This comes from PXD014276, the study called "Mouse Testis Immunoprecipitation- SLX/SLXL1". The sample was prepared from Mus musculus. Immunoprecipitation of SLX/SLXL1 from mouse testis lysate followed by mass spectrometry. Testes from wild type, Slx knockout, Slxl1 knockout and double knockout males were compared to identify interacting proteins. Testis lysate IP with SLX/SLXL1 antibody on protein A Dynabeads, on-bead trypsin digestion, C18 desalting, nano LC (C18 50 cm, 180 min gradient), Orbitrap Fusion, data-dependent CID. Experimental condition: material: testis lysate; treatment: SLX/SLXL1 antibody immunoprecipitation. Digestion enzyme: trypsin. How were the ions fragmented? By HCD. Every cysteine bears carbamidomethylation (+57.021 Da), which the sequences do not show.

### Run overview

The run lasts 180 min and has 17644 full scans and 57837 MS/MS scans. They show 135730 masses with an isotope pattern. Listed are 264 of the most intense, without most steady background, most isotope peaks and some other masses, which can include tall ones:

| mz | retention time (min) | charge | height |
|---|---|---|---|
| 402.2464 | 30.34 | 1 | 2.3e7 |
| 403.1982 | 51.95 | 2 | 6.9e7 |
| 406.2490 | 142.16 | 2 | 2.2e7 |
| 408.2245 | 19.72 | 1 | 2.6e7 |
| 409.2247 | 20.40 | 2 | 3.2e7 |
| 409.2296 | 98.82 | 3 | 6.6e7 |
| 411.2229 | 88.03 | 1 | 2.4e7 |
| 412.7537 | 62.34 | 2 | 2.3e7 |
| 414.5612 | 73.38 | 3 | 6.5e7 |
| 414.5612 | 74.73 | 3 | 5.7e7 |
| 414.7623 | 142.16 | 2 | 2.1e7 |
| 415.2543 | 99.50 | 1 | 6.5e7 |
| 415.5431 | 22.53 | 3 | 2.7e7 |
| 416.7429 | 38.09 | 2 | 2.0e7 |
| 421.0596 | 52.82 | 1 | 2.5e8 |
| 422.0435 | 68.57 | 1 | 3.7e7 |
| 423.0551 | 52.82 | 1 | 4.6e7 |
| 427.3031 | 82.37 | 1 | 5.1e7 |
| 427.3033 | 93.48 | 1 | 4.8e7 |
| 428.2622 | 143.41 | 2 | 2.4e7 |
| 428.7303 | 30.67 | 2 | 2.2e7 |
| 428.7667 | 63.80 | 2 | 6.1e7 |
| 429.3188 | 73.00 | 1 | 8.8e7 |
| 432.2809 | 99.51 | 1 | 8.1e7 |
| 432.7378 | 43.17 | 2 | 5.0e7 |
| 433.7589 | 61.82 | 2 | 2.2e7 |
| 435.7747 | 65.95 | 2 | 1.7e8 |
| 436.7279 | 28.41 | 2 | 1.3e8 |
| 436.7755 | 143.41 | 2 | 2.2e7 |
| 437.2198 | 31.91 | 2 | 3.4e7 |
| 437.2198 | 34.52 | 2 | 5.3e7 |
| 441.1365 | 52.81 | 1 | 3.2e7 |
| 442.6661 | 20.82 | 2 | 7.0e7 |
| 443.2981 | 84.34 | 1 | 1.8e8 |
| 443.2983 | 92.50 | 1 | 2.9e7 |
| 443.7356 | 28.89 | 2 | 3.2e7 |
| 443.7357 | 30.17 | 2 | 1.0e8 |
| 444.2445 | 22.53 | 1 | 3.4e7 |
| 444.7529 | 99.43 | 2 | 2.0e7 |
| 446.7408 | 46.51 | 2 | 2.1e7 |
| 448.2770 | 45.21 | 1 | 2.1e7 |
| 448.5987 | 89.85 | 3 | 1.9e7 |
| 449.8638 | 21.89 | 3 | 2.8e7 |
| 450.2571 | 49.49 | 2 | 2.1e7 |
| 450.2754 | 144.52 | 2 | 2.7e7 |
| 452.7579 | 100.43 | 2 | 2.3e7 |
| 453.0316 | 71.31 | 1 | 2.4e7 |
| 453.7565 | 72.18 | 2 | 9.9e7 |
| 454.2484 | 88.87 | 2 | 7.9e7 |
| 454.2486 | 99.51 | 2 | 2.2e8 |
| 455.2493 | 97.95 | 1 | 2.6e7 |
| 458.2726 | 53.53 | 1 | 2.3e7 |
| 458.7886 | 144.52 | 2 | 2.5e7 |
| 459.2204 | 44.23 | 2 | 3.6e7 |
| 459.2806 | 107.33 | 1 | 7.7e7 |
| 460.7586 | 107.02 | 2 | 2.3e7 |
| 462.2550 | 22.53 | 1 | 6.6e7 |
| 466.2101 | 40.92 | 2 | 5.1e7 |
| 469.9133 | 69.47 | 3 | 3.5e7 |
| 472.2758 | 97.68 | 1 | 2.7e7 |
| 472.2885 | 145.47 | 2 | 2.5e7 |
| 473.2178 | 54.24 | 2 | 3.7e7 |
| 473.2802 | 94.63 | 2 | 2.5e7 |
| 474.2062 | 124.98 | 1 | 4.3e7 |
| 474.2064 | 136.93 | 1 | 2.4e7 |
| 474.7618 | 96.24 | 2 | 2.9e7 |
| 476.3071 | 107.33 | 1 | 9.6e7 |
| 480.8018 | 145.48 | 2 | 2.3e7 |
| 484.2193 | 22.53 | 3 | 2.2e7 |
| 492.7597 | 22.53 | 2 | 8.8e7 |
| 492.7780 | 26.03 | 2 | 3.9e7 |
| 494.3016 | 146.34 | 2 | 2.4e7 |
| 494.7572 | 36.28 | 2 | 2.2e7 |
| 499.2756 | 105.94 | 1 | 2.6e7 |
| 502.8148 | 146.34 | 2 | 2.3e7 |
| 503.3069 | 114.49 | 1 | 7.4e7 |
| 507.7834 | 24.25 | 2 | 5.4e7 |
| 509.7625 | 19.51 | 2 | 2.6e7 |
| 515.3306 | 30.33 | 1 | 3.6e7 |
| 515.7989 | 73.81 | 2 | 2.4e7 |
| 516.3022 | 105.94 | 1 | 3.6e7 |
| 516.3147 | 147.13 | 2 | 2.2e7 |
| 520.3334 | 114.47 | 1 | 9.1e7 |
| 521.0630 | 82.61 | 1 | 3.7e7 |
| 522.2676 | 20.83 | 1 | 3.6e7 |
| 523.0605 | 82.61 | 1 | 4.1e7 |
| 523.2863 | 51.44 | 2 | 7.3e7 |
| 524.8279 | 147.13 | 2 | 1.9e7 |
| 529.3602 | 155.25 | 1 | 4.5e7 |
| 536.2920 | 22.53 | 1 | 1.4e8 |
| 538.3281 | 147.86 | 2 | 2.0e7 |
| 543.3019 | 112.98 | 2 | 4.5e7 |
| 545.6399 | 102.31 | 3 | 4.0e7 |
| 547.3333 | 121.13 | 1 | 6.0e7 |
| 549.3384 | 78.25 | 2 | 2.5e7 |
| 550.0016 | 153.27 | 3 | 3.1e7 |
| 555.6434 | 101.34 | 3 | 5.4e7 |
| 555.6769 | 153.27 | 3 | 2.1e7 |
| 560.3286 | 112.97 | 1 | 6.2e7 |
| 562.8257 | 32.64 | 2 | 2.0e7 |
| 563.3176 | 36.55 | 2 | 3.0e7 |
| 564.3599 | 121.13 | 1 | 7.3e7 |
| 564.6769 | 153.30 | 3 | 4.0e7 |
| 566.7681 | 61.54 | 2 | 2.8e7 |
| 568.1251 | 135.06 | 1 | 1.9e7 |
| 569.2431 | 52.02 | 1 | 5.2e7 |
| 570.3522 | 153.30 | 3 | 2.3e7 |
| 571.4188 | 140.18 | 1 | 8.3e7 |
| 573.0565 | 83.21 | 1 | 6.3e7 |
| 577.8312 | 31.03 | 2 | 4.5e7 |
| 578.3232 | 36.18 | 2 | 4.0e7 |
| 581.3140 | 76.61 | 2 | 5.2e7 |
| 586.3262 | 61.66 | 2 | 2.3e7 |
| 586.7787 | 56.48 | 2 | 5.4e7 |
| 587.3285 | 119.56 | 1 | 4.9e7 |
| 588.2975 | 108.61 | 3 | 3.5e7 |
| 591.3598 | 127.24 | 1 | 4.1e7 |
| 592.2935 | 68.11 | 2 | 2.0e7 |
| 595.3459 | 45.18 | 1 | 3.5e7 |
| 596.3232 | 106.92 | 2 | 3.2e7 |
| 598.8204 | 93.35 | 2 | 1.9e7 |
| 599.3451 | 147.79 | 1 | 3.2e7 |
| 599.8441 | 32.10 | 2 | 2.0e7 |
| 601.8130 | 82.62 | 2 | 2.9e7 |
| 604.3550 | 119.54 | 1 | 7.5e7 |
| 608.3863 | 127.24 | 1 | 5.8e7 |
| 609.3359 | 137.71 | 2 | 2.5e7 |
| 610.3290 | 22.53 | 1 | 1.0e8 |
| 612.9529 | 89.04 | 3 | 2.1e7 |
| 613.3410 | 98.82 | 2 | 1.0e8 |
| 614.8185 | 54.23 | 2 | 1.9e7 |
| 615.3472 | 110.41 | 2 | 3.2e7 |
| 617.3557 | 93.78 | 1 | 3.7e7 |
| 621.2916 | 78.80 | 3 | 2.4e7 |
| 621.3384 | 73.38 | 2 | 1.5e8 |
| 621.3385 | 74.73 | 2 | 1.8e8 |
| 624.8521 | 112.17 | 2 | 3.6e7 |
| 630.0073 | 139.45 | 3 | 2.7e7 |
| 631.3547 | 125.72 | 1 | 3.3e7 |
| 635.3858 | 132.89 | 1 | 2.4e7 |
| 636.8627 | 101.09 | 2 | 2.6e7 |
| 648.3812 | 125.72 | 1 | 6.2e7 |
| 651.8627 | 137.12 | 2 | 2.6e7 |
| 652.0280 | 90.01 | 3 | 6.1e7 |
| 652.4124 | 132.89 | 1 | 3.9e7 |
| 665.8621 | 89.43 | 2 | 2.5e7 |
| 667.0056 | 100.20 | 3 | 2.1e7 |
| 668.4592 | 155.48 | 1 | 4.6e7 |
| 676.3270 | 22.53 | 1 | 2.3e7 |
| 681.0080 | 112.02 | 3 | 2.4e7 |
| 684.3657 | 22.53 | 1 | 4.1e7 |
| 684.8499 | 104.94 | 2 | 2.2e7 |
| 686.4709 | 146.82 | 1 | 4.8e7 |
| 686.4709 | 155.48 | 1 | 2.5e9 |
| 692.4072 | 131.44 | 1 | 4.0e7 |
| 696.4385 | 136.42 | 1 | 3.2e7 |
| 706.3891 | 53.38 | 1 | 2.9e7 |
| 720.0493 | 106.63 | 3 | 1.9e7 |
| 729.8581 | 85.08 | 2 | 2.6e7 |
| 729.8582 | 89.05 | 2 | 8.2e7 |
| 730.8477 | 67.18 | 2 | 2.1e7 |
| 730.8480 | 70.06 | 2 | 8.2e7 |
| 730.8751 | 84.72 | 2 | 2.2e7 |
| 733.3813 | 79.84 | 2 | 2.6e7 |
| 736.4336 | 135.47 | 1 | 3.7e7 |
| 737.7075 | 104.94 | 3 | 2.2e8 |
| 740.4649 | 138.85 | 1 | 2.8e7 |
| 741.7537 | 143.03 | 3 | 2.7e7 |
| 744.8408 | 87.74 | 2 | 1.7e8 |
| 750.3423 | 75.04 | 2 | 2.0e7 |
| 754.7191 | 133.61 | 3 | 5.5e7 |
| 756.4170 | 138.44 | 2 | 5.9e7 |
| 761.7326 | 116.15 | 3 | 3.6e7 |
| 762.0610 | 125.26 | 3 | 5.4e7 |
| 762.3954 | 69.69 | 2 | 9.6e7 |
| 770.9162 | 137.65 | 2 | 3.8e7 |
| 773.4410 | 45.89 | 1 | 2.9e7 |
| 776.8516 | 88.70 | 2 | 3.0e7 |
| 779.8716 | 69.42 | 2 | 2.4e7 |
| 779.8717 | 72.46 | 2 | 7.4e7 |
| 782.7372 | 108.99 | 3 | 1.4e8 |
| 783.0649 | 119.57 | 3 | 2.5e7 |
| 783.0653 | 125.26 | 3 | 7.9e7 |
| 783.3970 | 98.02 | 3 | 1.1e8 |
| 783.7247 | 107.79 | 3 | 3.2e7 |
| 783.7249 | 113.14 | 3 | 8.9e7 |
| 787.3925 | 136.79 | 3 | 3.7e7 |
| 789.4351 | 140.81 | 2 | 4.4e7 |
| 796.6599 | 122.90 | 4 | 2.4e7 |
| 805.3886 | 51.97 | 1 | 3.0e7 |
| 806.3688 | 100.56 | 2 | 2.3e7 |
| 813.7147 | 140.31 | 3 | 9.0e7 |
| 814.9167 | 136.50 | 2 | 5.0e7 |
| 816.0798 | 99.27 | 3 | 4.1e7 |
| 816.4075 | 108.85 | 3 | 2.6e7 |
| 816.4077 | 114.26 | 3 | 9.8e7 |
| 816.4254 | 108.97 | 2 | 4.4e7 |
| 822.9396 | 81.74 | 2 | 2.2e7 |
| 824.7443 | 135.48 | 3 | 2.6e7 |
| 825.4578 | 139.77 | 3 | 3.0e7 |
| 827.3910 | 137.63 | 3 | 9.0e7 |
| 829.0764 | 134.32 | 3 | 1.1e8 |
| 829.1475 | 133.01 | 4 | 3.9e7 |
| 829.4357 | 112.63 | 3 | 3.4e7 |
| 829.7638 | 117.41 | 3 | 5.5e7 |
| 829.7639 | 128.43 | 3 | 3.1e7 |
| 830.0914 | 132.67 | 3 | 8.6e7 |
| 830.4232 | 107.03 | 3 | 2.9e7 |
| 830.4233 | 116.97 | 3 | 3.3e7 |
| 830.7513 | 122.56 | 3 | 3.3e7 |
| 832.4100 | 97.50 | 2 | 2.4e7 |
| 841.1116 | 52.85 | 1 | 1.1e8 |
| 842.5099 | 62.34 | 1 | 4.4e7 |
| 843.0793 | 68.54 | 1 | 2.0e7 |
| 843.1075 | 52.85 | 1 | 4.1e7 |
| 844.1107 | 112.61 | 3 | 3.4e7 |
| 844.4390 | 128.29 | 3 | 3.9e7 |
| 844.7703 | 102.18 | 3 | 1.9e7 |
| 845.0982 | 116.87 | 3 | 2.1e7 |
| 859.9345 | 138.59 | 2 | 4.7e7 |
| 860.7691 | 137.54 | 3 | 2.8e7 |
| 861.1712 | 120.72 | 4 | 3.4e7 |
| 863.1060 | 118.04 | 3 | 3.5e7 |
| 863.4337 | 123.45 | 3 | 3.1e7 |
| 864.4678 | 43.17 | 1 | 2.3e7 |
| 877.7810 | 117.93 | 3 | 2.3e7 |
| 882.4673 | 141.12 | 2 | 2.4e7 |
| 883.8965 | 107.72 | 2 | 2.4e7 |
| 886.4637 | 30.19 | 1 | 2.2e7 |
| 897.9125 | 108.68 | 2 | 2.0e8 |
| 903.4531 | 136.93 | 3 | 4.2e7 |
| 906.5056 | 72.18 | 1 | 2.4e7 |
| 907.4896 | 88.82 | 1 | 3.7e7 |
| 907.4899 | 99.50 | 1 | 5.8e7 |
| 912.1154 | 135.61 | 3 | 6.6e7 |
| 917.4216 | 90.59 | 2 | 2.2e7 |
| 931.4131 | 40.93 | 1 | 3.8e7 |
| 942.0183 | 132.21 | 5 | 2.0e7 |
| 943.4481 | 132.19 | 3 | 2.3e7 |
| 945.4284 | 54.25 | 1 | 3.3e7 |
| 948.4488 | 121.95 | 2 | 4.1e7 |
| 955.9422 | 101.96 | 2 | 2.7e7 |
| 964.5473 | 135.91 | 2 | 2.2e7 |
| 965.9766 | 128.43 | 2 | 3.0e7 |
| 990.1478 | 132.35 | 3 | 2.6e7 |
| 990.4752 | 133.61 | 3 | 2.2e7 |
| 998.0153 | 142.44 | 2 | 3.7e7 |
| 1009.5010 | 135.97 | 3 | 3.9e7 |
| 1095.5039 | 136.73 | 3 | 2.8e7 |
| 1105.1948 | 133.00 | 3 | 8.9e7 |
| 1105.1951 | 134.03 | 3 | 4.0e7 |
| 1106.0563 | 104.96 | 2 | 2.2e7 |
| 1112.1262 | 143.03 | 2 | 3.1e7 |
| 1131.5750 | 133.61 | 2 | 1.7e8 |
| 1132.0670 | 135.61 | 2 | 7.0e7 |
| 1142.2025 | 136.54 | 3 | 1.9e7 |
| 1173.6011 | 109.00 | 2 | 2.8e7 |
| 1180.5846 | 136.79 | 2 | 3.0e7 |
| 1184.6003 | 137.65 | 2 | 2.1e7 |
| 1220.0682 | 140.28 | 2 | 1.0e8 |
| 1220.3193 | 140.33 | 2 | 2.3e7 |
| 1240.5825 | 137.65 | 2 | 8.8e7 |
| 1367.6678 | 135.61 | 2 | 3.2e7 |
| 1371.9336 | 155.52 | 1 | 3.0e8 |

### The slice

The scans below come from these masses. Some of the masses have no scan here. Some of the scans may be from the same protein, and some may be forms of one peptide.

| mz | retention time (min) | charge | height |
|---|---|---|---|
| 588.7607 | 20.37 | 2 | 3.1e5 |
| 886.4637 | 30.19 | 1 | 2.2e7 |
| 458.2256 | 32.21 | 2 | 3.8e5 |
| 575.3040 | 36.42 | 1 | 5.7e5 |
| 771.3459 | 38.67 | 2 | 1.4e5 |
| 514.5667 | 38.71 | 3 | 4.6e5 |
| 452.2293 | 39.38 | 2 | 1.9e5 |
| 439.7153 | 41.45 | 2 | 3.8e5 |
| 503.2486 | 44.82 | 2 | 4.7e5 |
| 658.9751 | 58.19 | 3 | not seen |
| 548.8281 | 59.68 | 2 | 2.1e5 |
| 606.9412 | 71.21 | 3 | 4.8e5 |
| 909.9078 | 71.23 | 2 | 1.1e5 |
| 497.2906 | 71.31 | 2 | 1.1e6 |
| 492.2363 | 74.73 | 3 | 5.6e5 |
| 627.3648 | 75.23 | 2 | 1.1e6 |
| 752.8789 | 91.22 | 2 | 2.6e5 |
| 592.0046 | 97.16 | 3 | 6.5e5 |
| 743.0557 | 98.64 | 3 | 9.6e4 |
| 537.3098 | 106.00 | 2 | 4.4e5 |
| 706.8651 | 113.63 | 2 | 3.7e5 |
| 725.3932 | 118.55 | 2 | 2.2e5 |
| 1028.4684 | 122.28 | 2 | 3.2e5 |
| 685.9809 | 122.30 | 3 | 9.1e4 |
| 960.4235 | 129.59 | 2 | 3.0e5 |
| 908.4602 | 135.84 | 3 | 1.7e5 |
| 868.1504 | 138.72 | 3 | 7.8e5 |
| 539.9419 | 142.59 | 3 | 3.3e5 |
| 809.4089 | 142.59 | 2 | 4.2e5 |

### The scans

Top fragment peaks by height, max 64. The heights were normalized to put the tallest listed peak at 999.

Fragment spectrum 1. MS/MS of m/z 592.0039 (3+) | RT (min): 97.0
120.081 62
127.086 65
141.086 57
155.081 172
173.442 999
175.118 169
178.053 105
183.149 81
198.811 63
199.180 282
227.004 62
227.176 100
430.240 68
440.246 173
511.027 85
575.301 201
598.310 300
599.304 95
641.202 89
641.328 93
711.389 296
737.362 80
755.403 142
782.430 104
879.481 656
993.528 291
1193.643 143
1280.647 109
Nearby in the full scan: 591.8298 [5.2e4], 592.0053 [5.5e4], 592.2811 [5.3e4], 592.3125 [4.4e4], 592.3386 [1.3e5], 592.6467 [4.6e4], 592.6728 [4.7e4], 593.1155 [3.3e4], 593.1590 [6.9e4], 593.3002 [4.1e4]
Sequence: ILGPLSSINPAIAQHSR
Probability: 99%
Other possibilities: none close
From: Tubulin polyglutamylase TTLL13 (Ttll13, A4Q9F6)
Interpreted peaks: GP-CO internal (127.086); GP internal (155.081); y1 (175.118); a2 (199.180); b2 (227.176); y8(2+) (440.246); y5 (598.310); y6 (711.389); y7 (782.430); y8 (879.481); y9 (993.528); y11 (1193.643)

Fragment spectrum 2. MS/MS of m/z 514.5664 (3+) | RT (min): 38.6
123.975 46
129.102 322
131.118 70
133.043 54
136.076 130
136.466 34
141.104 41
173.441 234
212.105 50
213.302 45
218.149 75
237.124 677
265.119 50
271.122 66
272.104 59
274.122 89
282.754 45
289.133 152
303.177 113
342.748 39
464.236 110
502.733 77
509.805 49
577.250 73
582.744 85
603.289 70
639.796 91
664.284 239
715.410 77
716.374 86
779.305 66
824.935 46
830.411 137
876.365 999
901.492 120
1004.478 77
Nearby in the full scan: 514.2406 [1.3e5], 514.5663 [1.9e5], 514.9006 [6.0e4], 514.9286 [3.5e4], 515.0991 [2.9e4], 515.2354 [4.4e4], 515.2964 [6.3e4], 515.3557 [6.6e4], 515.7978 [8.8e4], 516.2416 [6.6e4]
Sequence: TYICKPDSGCQGR
Probability: 99%
Other possibilities: none close
From: Tubulin polyglutamylase TTLL13 (Ttll13, A4Q9F6) (or a close relative)
Interpreted peaks: imm(C(cam)) (133.043); imm(Y) (136.076); a2 (237.124); b2 (265.119); IC internal (274.122); y5(2+) (289.133); y9(2+) (502.733); y5 (577.250); y10(2+) (582.744); y6 (664.284); y7 (779.305); y8 (876.365)

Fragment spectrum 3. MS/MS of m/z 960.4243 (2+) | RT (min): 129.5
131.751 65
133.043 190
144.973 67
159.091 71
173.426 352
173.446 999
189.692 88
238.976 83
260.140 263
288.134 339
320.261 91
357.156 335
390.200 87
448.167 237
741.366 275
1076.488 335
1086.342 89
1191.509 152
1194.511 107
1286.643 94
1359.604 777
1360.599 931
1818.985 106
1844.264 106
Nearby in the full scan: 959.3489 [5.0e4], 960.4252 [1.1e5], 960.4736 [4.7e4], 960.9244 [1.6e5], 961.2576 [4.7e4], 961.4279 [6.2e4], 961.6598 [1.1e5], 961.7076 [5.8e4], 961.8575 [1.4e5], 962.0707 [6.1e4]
Sequence: TWCLPADYGDFQAYGR
Probability: 90%
Other possibilities: none close
From: Tubulin polyglutamylase TTLL13 (Ttll13, A4Q9F6)
Interpreted peaks: imm(C(cam)) (133.043); imm(W) (159.091); a2 (260.140); b2 (288.134); b3 (448.167); y6 (741.366); y9 (1076.488); y10 (1191.509); y12 (1359.604); y12 iso1 (1360.599)

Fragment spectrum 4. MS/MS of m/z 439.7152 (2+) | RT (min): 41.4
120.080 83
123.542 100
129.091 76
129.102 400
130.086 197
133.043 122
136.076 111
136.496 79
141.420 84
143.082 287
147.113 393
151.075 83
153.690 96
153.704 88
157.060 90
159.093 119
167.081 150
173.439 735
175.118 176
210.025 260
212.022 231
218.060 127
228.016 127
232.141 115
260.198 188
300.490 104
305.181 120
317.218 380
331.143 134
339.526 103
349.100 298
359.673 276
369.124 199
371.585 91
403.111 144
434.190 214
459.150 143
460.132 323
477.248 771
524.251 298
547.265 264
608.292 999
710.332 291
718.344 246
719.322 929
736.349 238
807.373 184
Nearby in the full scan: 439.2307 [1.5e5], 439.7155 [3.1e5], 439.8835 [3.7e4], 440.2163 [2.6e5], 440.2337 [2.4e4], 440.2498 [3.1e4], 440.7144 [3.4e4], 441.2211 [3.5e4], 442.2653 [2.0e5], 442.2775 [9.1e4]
Sequence: AAQMCGLK
Probability: 99%
Other possibilities: none close
From: Tubulin polyglutamylase TTLL13 (Ttll13, A4Q9F6)
Interpreted peaks: y1-H2O (129.102); y1-NH3 (130.086); imm(C(cam)) (133.043); b2 (143.082); y1 (147.113); CG internal (218.060); y2 (260.198); y3 (317.218); AQM internal (331.143); MCG internal (349.100); y4 (477.248); y5 (608.292); y6-NH3 (719.322); y6 (736.349)

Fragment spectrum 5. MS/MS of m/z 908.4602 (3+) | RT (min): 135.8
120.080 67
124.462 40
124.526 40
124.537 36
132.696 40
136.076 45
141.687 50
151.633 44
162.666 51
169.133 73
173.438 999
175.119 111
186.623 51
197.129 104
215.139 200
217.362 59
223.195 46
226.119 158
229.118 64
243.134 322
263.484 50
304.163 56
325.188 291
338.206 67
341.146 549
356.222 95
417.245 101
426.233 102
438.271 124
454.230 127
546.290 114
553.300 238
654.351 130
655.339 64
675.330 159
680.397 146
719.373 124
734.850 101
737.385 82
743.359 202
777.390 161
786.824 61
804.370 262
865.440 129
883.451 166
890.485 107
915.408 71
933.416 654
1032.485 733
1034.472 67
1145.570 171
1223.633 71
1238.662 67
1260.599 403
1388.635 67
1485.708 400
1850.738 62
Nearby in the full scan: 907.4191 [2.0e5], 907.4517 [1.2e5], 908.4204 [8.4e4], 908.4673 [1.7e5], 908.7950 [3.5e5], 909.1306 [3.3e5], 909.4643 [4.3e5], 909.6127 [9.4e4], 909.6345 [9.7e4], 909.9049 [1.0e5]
Sequence: ELLPVQLDTTQPQDIVEEEELER
Probability: 99%
Other possibilities: none close
From: Tubulin polyglutamylase TTLL13 (Ttll13, A4Q9F6)
Interpreted peaks: PV-CO internal (169.133); y1 (175.119); PV internal (197.129); a2 (215.139); QP internal (226.119); LD internal (229.118); b2 (243.134); y2 (304.163); PVQ internal (325.188); b3-H2O (338.206); PQD internal (341.146); b3 (356.222); y3 (417.245); LPVQ internal (438.271); PQDI internal (454.230); y4 (546.290); PVQLD internal (553.300); y5 (675.330); b6 (680.397); y12-NH3(2+) (734.850); y12(2+) (743.359); y6 (804.370); y22(3+) (865.440); y7-H2O (915.408); y7 (933.416); y8 (1032.485); y9 (1145.570); b11 (1238.662); y10 (1260.599); y12 (1485.708)

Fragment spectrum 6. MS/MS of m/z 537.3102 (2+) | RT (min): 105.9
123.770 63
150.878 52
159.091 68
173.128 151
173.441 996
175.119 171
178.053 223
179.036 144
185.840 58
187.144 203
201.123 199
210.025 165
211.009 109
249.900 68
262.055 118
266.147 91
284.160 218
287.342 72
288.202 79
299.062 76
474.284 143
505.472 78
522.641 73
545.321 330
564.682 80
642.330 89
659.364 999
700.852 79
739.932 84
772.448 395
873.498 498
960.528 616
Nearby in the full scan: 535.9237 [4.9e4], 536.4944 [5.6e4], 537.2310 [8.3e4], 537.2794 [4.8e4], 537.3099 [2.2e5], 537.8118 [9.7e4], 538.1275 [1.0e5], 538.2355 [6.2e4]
Sequence: LSTLNAWLR
Probability: 99%
Other possibilities: none close
From: Tubulin polyglutamylase TTLL13 (Ttll13, A4Q9F6)
Interpreted peaks: imm(W) (159.091); a2 (173.128); y1 (175.119); b2 (201.123); b3-H2O (284.160); y2 (288.202); y3 (474.284); y4 (545.321); y5 (659.364); y6 (772.448); y7 (873.498); y8 (960.528)

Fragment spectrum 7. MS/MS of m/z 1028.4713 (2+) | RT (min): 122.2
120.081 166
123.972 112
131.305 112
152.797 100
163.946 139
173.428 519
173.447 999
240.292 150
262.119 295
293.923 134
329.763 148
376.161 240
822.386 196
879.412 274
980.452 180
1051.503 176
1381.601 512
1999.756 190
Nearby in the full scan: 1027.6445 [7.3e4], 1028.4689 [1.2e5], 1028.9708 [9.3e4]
Sequence: NFNWIGDSAATGPCSLSMK
Probability: 90%
Other possibilities: none close
From: Tubulin polyglutamylase TTLL13 (Ttll13, A4Q9F6)
Interpreted peaks: imm(F) (120.081); b2 (262.119); b3 (376.161); y7 (822.386); y8 (879.412); y9 (980.452); y10 (1051.503); y14 (1381.601)

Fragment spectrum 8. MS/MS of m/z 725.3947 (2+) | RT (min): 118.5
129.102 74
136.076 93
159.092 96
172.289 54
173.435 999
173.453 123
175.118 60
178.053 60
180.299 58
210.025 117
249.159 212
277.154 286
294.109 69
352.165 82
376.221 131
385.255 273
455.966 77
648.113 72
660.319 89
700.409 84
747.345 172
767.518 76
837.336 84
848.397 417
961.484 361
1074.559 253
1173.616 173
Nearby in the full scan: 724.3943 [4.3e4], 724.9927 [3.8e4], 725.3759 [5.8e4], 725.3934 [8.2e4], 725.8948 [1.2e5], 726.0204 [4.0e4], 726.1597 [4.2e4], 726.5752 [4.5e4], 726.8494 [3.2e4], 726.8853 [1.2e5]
Sequence: IYVLITSCDPLR
Probability: 99%
Other possibilities: none close
From: Tubulin polyglutamylase TTLL13 (Ttll13, A4Q9F6)
Interpreted peaks: imm(Y) (136.076); y1 (175.118); a2 (249.159); b2 (277.154); b3 (376.221); y3 (385.255); y5 (660.319); y6 (747.345); y7 (848.397); y8 (961.484); y9 (1074.559); y10 (1173.616)

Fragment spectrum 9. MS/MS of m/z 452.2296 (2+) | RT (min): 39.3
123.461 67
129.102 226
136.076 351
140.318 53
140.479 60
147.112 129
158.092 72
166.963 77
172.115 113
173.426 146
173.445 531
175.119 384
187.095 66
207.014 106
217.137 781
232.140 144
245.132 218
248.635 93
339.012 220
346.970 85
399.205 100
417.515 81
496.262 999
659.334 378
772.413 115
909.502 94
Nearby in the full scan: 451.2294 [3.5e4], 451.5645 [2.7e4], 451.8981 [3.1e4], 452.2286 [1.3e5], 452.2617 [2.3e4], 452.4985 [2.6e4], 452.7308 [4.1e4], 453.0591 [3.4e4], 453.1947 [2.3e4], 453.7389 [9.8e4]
Sequence: MLYPSHR
Probability: 99%
Other possibilities: none close
From: Tubulin polyglutamylase TTLL13 (Ttll13, A4Q9F6)
Interpreted peaks: imm(Y) (136.076); y1-NH3 (158.092); y1 (175.119); a2 (217.137); b2 (245.132); y4(2+) (248.635); y3 (399.205); y4 (496.262); y5 (659.334); y6 (772.413)

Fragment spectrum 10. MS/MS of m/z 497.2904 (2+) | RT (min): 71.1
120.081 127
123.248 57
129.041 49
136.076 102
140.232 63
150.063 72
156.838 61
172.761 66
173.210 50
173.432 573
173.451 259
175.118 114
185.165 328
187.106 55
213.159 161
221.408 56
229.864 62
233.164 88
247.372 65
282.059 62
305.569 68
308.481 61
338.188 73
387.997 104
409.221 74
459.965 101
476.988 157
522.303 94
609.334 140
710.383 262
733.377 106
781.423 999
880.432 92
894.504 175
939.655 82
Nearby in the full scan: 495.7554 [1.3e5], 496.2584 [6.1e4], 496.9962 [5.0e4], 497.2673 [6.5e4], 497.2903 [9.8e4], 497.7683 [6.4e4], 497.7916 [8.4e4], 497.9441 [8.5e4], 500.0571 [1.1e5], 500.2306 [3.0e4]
Sequence: VLATSLAYR
Probability: 99%
Other possibilities: none close
From: Tubulin polyglutamylase TTLL13 (Ttll13, A4Q9F6)
Interpreted peaks: imm(Y) (136.076); y1 (175.118); a2 (185.165); b2 (213.159); y2 (338.188); y3 (409.221); y4 (522.303); y5 (609.334); y6 (710.383); y7 (781.423); y8 (894.504)

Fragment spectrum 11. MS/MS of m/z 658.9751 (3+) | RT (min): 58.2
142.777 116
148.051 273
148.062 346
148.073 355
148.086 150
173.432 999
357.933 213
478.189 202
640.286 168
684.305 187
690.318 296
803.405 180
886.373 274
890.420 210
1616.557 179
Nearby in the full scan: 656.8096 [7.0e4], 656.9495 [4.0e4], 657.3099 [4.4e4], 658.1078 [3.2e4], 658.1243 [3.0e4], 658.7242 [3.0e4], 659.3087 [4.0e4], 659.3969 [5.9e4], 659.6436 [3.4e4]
Sequence: REQFELSQAAMHDQER
Probability: 90%
Other possibilities: none close
From: Tubulin polyglutamylase TTLL13 (Ttll13, A4Q9F6)
Interpreted peaks: y5 (684.305); b5 (690.318); b6 (803.405); y7 (886.373); b7 (890.420)

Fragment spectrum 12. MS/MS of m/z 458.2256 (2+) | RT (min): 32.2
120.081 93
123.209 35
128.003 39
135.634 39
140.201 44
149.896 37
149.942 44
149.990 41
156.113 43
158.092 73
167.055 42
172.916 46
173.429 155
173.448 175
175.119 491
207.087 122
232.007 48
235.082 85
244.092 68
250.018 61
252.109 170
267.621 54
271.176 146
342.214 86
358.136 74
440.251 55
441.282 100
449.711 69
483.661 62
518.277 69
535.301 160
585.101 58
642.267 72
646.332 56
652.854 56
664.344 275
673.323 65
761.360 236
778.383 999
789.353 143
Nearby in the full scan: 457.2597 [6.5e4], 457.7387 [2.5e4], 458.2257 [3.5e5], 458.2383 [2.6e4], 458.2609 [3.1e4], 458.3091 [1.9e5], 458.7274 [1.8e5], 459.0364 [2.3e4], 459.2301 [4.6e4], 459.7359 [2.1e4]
Sequence: HNENFVR
Probability: 99%
Other possibilities: none close
From: Tubulin polyglutamylase TTLL13 (Ttll13, A4Q9F6)
Interpreted peaks: imm(F) (120.081); y1-NH3 (158.092); y1 (175.119); b2-NH3 (235.082); NE internal (244.092); b2 (252.109); NEN internal (358.136); precursor-NH3(2+) (449.711); y4-NH3 (518.277); y4 (535.301); b5 (642.267); y5-H2O (646.332); y5 (664.344); y6-NH3 (761.360); y6 (778.383)

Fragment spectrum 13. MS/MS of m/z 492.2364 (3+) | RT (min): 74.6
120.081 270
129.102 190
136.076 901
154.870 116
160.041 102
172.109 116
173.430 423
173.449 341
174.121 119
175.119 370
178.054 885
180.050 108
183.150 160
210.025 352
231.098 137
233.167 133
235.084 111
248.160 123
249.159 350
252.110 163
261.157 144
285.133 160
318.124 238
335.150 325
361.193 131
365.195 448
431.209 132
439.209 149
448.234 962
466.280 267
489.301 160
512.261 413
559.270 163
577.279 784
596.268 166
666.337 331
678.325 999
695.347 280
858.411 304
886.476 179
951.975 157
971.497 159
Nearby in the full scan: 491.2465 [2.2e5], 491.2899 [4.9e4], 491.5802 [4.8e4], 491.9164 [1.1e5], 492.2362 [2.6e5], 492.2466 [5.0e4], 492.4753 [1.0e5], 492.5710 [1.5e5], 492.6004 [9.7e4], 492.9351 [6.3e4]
Sequence: INHFPGMTEICR
Probability: 99%
Other possibilities: none close
From: Tubulin polyglutamylase TTLL13 (Ttll13, A4Q9F6)
Interpreted peaks: imm(F) (120.081); y1 (175.119); TE internal (231.098); NH internal (252.110); HF internal (285.133); y2-NH3 (318.124); y2 (335.150); b3 (365.195); y3-NH3 (431.209); HFPG internal (439.209); y3 (448.234); b4 (512.261); y4-H2O (559.270); y4 (577.279); b6 (666.337); y5 (678.325)

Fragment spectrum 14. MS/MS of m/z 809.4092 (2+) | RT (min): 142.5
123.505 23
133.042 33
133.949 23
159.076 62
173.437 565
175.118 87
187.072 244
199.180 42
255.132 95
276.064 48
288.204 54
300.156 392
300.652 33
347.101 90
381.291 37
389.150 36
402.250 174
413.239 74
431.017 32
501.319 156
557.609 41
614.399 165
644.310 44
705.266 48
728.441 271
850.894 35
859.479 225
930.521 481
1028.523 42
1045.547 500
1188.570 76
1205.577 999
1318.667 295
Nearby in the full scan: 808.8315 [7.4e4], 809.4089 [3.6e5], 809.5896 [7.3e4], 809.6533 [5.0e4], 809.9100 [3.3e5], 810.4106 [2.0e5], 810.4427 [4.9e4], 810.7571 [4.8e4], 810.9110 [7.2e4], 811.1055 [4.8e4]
Sequence: DALLCDAMNLVNLR
Probability: 99%
Other possibilities: none close
From: Tubulin polyglutamylase TTLL13 (Ttll13, A4Q9F6)
Interpreted peaks: imm(C(cam)) (133.042); a2 (159.076); y1 (175.118); b2 (187.072); CD internal (276.064); y2 (288.204); b3 (300.156); CDA internal (347.101); LCD internal (389.150); y3 (402.250); b4 (413.239); y4 (501.319); y5 (614.399); y6 (728.441); y7 (859.479); y8 (930.521); y9-NH3 (1028.523); y9 (1045.547); y10 (1205.577); y11 (1318.667)

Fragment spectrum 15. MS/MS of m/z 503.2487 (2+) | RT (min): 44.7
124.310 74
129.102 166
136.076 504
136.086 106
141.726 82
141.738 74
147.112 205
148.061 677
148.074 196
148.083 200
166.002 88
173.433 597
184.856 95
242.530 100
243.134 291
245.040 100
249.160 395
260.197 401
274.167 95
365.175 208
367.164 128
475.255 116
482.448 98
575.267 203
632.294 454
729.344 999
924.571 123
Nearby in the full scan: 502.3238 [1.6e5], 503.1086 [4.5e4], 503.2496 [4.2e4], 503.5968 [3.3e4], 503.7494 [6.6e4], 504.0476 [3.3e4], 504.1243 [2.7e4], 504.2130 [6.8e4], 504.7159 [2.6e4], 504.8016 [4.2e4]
Sequence: IYPGPDSEK
Probability: 90%
Other possibilities: none close
From: Tubulin polyglutamylase TTLL13 (Ttll13, A4Q9F6)
Interpreted peaks: y1-H2O (129.102); imm(Y) (136.076); y1 (147.112); a2 (249.160); y7(2+) (365.175); PGPD internal (367.164); y5 (575.267); y6 (632.294); y7 (729.344)

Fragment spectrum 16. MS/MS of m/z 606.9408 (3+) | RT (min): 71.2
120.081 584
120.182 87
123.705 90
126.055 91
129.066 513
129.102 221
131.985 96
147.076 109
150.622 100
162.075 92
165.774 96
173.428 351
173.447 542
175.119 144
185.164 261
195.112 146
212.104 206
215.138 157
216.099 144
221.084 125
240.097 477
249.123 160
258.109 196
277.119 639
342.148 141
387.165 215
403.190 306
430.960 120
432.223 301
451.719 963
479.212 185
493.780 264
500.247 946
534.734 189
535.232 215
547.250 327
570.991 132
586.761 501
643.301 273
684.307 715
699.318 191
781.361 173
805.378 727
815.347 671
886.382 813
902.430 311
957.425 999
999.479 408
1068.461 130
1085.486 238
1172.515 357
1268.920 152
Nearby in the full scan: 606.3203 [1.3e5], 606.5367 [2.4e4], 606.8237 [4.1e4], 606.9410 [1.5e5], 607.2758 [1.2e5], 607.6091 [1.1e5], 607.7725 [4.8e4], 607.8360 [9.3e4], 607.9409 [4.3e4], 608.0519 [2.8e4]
Sequence: EQFELSQAAMHDQER
Probability: 99%
Other possibilities: none close
From: Tubulin polyglutamylase TTLL13 (Ttll13, A4Q9F6)
Interpreted peaks: imm(F) (120.081); y1 (175.119); SQ internal (216.099); b2-H2O (240.097); FE-CO internal (249.123); b2 (258.109); FE internal (277.119); b3-H2O (387.165); y3 (432.223); y8(2+) (479.212); y9-NH3(2+) (534.734); y9-NH3(2+) iso1 (535.232); y4 (547.250); y10(2+) (586.761); y11(2+) (643.301); y5 (684.307); y12-NH3(2+) (699.318); y13(2+) (781.361); y6 (815.347); y7 (886.382); y8 (957.425); y9-NH3 (1068.461); y9 (1085.486); y10 (1172.515)

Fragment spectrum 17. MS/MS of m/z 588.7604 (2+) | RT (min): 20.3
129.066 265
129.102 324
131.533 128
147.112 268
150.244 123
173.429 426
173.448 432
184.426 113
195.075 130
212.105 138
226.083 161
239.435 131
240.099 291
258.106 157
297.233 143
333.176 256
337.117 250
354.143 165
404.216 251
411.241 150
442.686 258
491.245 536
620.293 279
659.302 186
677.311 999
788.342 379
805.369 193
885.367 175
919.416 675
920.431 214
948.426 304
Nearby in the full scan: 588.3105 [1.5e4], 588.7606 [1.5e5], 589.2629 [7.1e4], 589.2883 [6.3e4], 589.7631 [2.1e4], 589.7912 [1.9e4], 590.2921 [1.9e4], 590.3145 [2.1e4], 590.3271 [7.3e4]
Sequence: EQNQGESAGEK
Probability: 99%
Other possibilities: none close
From: Tubulin polyglutamylase TTLL13 (Ttll13, A4Q9F6)
Interpreted peaks: AG internal (129.066); y1-H2O (129.102); y1 (147.112); b2-H2O (240.099); b2 (258.106); y3 (333.176); b3-H2O (354.143); y4 (404.216); y5 (491.245); y6 (620.293); y7-H2O (659.302); y7 (677.311); y8-NH3 (788.342); y8 (805.369); y9 (919.416)

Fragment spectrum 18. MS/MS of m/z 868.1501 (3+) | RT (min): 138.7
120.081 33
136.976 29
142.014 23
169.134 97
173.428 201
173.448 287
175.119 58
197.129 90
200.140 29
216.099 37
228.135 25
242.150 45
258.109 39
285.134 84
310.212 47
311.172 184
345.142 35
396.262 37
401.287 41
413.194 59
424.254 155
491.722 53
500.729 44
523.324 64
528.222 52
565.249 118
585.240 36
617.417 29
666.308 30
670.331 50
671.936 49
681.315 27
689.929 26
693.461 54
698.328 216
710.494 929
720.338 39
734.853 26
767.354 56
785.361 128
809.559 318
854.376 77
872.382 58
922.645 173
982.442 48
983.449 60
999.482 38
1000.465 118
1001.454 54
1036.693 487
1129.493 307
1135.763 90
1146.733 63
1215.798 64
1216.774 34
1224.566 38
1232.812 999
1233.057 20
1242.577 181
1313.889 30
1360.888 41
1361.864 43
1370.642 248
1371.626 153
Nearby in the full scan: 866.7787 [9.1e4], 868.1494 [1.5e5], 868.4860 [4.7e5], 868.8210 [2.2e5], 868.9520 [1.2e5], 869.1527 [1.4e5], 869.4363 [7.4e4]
Sequence: FHQDGLSSQELQPVNLVPLVLLR
Probability: 99%
Other possibilities: none close
From: Tubulin polyglutamylase TTLL13 (Ttll13, A4Q9F6)
Interpreted peaks: imm(F) (120.081); PV-CO internal (169.134); y1 (175.119); PV internal (197.129); NL-CO internal (200.140); SQ internal (216.099); NL internal (228.135); LQ internal (242.150); QE internal (258.109); b2 (285.134); LVP internal (310.212); PVN internal (311.172); SQE internal (345.142); y3 (401.287); b3 (413.194); PVNL internal (424.254); b9-H2O(2+) (491.722); b9(2+) (500.729); PVNLV internal (523.324); b4 (528.222); b10(2+) (565.249); b5 (585.240); a6 (670.331); y6-NH3 (693.461); b6 (698.328); y6 (710.494); b7-H2O (767.354); b7 (785.361); y7 (809.559); b8-H2O (854.376); b8 (872.382); y8 (922.645); b9-H2O (982.442); b9 (1000.465); y9 (1036.693); b10 (1129.493); y10 (1135.763); y11-NH3 (1215.798); b11-H2O (1224.566); y11 (1232.812); b11 (1242.577); y12 (1360.888); b12 (1370.642)

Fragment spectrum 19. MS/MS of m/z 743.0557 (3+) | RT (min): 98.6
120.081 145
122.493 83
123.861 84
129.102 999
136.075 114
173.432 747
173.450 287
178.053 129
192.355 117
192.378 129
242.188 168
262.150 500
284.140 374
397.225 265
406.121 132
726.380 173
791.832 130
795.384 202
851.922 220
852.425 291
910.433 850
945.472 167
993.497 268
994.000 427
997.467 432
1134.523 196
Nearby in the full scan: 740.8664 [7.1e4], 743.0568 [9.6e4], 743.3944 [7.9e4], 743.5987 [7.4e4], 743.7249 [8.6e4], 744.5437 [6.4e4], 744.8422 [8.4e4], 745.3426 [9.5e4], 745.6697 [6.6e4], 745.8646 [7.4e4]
Sequence: LKPWLLEVNHSPSFTTDSR
Probability: 90%
Other possibilities: none close
From: Tubulin polyglutamylase TTLL13 (Ttll13, A4Q9F6)
Interpreted peaks: imm(F) (120.081); b2 (242.188); y2 (262.150); PWL internal (397.225); y14(2+) (795.384); y15(2+) (851.922); y15(2+) iso1 (852.425); y8 (910.433); y17(2+) (993.497); y17(2+) iso1 (994.000); y9 (997.467); y10 (1134.523)

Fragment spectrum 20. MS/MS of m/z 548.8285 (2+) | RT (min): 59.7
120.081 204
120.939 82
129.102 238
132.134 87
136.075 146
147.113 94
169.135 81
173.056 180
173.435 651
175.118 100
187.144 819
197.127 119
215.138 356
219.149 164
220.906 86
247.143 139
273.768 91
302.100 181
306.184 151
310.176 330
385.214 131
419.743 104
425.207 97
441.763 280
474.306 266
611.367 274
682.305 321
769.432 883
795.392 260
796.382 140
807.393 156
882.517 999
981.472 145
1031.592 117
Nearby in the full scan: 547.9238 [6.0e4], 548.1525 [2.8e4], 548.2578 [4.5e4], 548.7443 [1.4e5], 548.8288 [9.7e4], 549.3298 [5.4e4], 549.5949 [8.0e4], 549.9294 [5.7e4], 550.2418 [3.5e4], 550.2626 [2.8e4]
Sequence: TIISAHSVLR
Probability: 85%
Other possibilities: none close
From: Tubulin polyglutamylase TTLL13 (Ttll13, A4Q9F6)
Interpreted peaks: y1 (175.118); a2 (187.144); b2-H2O (197.127); b2 (215.138); y5(2+) (306.184); y7(2+) (385.214); y8(2+) (441.763); y4 (474.306); y5 (611.367); y7 (769.432); y8 (882.517)

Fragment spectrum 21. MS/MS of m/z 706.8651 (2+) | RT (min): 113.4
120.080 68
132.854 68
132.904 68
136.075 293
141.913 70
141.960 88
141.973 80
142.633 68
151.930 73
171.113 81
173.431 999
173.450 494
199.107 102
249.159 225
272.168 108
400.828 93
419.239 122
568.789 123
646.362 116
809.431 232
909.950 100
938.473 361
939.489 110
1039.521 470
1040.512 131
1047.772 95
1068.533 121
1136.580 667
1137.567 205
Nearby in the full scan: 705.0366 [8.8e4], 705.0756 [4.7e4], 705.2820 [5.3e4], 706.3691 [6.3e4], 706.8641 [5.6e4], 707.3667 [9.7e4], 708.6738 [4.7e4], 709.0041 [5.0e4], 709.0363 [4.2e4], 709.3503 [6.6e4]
Sequence: LYPTEYNIFPR
Probability: 99%
Other possibilities: none close
From: Tubulin polyglutamylase TTLL13 (Ttll13, A4Q9F6)
Interpreted peaks: imm(F) (120.080); imm(Y) (136.075); PT-CO internal (171.113); PT internal (199.107); a2 (249.159); y2 (272.168); y3 (419.239); y9(2+) (568.789); y5 (646.362); y6 (809.431); y7 (938.473); y8 (1039.521); y9 (1136.580)

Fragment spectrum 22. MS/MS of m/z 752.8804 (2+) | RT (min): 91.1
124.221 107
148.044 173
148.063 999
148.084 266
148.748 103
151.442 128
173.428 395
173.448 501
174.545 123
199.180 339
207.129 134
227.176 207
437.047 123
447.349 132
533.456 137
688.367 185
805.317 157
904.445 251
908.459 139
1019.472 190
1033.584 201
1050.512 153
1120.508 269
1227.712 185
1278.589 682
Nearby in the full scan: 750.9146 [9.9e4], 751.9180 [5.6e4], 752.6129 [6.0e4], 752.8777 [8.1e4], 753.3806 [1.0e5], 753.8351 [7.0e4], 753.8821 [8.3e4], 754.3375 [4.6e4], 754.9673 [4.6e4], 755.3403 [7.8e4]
Sequence: ILSATDTDDLEVGR
Probability: 90%
Other possibilities: none close
From: Tubulin polyglutamylase TTLL13 (Ttll13, A4Q9F6)
Interpreted peaks: a2 (199.180); b2 (227.176); y6 (688.367); y8 (904.445); y9 (1019.472); y10 (1120.508); y12 (1278.589)

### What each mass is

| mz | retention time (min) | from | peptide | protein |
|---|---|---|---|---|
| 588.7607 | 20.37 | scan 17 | EQNQGESAGEK | Ttll13 |
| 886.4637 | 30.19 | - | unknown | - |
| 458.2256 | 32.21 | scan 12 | HNENFVR | Ttll13 |
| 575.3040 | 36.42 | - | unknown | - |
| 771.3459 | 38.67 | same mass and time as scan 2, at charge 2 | TYICKPDSGCQGR | Ttll13 (or a close relative) |
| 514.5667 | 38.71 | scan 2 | TYICKPDSGCQGR | Ttll13 (or a close relative) |
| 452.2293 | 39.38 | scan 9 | MLYPSHR | Ttll13 |
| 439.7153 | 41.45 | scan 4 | AAQMCGLK | Ttll13 |
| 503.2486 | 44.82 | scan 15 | IYPGPDSEK | Ttll13 |
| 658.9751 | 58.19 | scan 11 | REQFELSQAAMHDQER | Ttll13 |
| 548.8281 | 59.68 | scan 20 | TIISAHSVLR | Ttll13 |
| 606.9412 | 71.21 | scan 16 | EQFELSQAAMHDQER | Ttll13 |
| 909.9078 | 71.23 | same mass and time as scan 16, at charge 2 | EQFELSQAAMHDQER | Ttll13 |
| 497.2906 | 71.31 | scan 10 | VLATSLAYR | Ttll13 |
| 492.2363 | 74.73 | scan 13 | INHFPGMTEICR | Ttll13 |
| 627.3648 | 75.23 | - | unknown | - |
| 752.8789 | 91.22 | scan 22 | ILSATDTDDLEVGR | Ttll13 |
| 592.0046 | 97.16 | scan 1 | ILGPLSSINPAIAQHSR | Ttll13 |
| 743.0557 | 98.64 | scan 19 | LKPWLLEVNHSPSFTTDSR | Ttll13 |
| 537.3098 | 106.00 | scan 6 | LSTLNAWLR | Ttll13 |
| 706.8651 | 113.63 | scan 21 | LYPTEYNIFPR | Ttll13 |
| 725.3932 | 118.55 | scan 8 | IYVLITSCDPLR | Ttll13 |
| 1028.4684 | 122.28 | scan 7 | NFNWIGDSAATGPCSLSMK | Ttll13 |
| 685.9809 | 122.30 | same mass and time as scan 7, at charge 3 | NFNWIGDSAATGPCSLSMK | Ttll13 |
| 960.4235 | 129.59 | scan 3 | TWCLPADYGDFQAYGR | Ttll13 |
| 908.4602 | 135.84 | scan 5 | ELLPVQLDTTQPQDIVEEEELER | Ttll13 |
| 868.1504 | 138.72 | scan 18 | FHQDGLSSQELQPVNLVPLVLLR | Ttll13 |
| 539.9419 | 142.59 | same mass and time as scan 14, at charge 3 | DALLCDAMNLVNLR | Ttll13 |
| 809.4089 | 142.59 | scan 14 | DALLCDAMNLVNLR | Ttll13 |

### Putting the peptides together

- Scans 1, 2, 3, 4, 5, 6, 7, 8, 9, 10, 11, 12, 13, 14, 15, 16, 17, 18, 19, 20, 21 and 22: 22 peptides of Tubulin polyglutamylase TTLL13 (Ttll13, A4Q9F6). These scans cover residues 65-78, 103-110, 141-152, 166-192, 198-210, 248-259, 298-304, 314-322, 342-351, 383-401, 408-421, 452-467, 479-487, 539-549, 558-566, 573-595, 618-624, 636-658, 682-698 and 705-723 of its 804 residues. 1 of the peptides could also come from a close relative.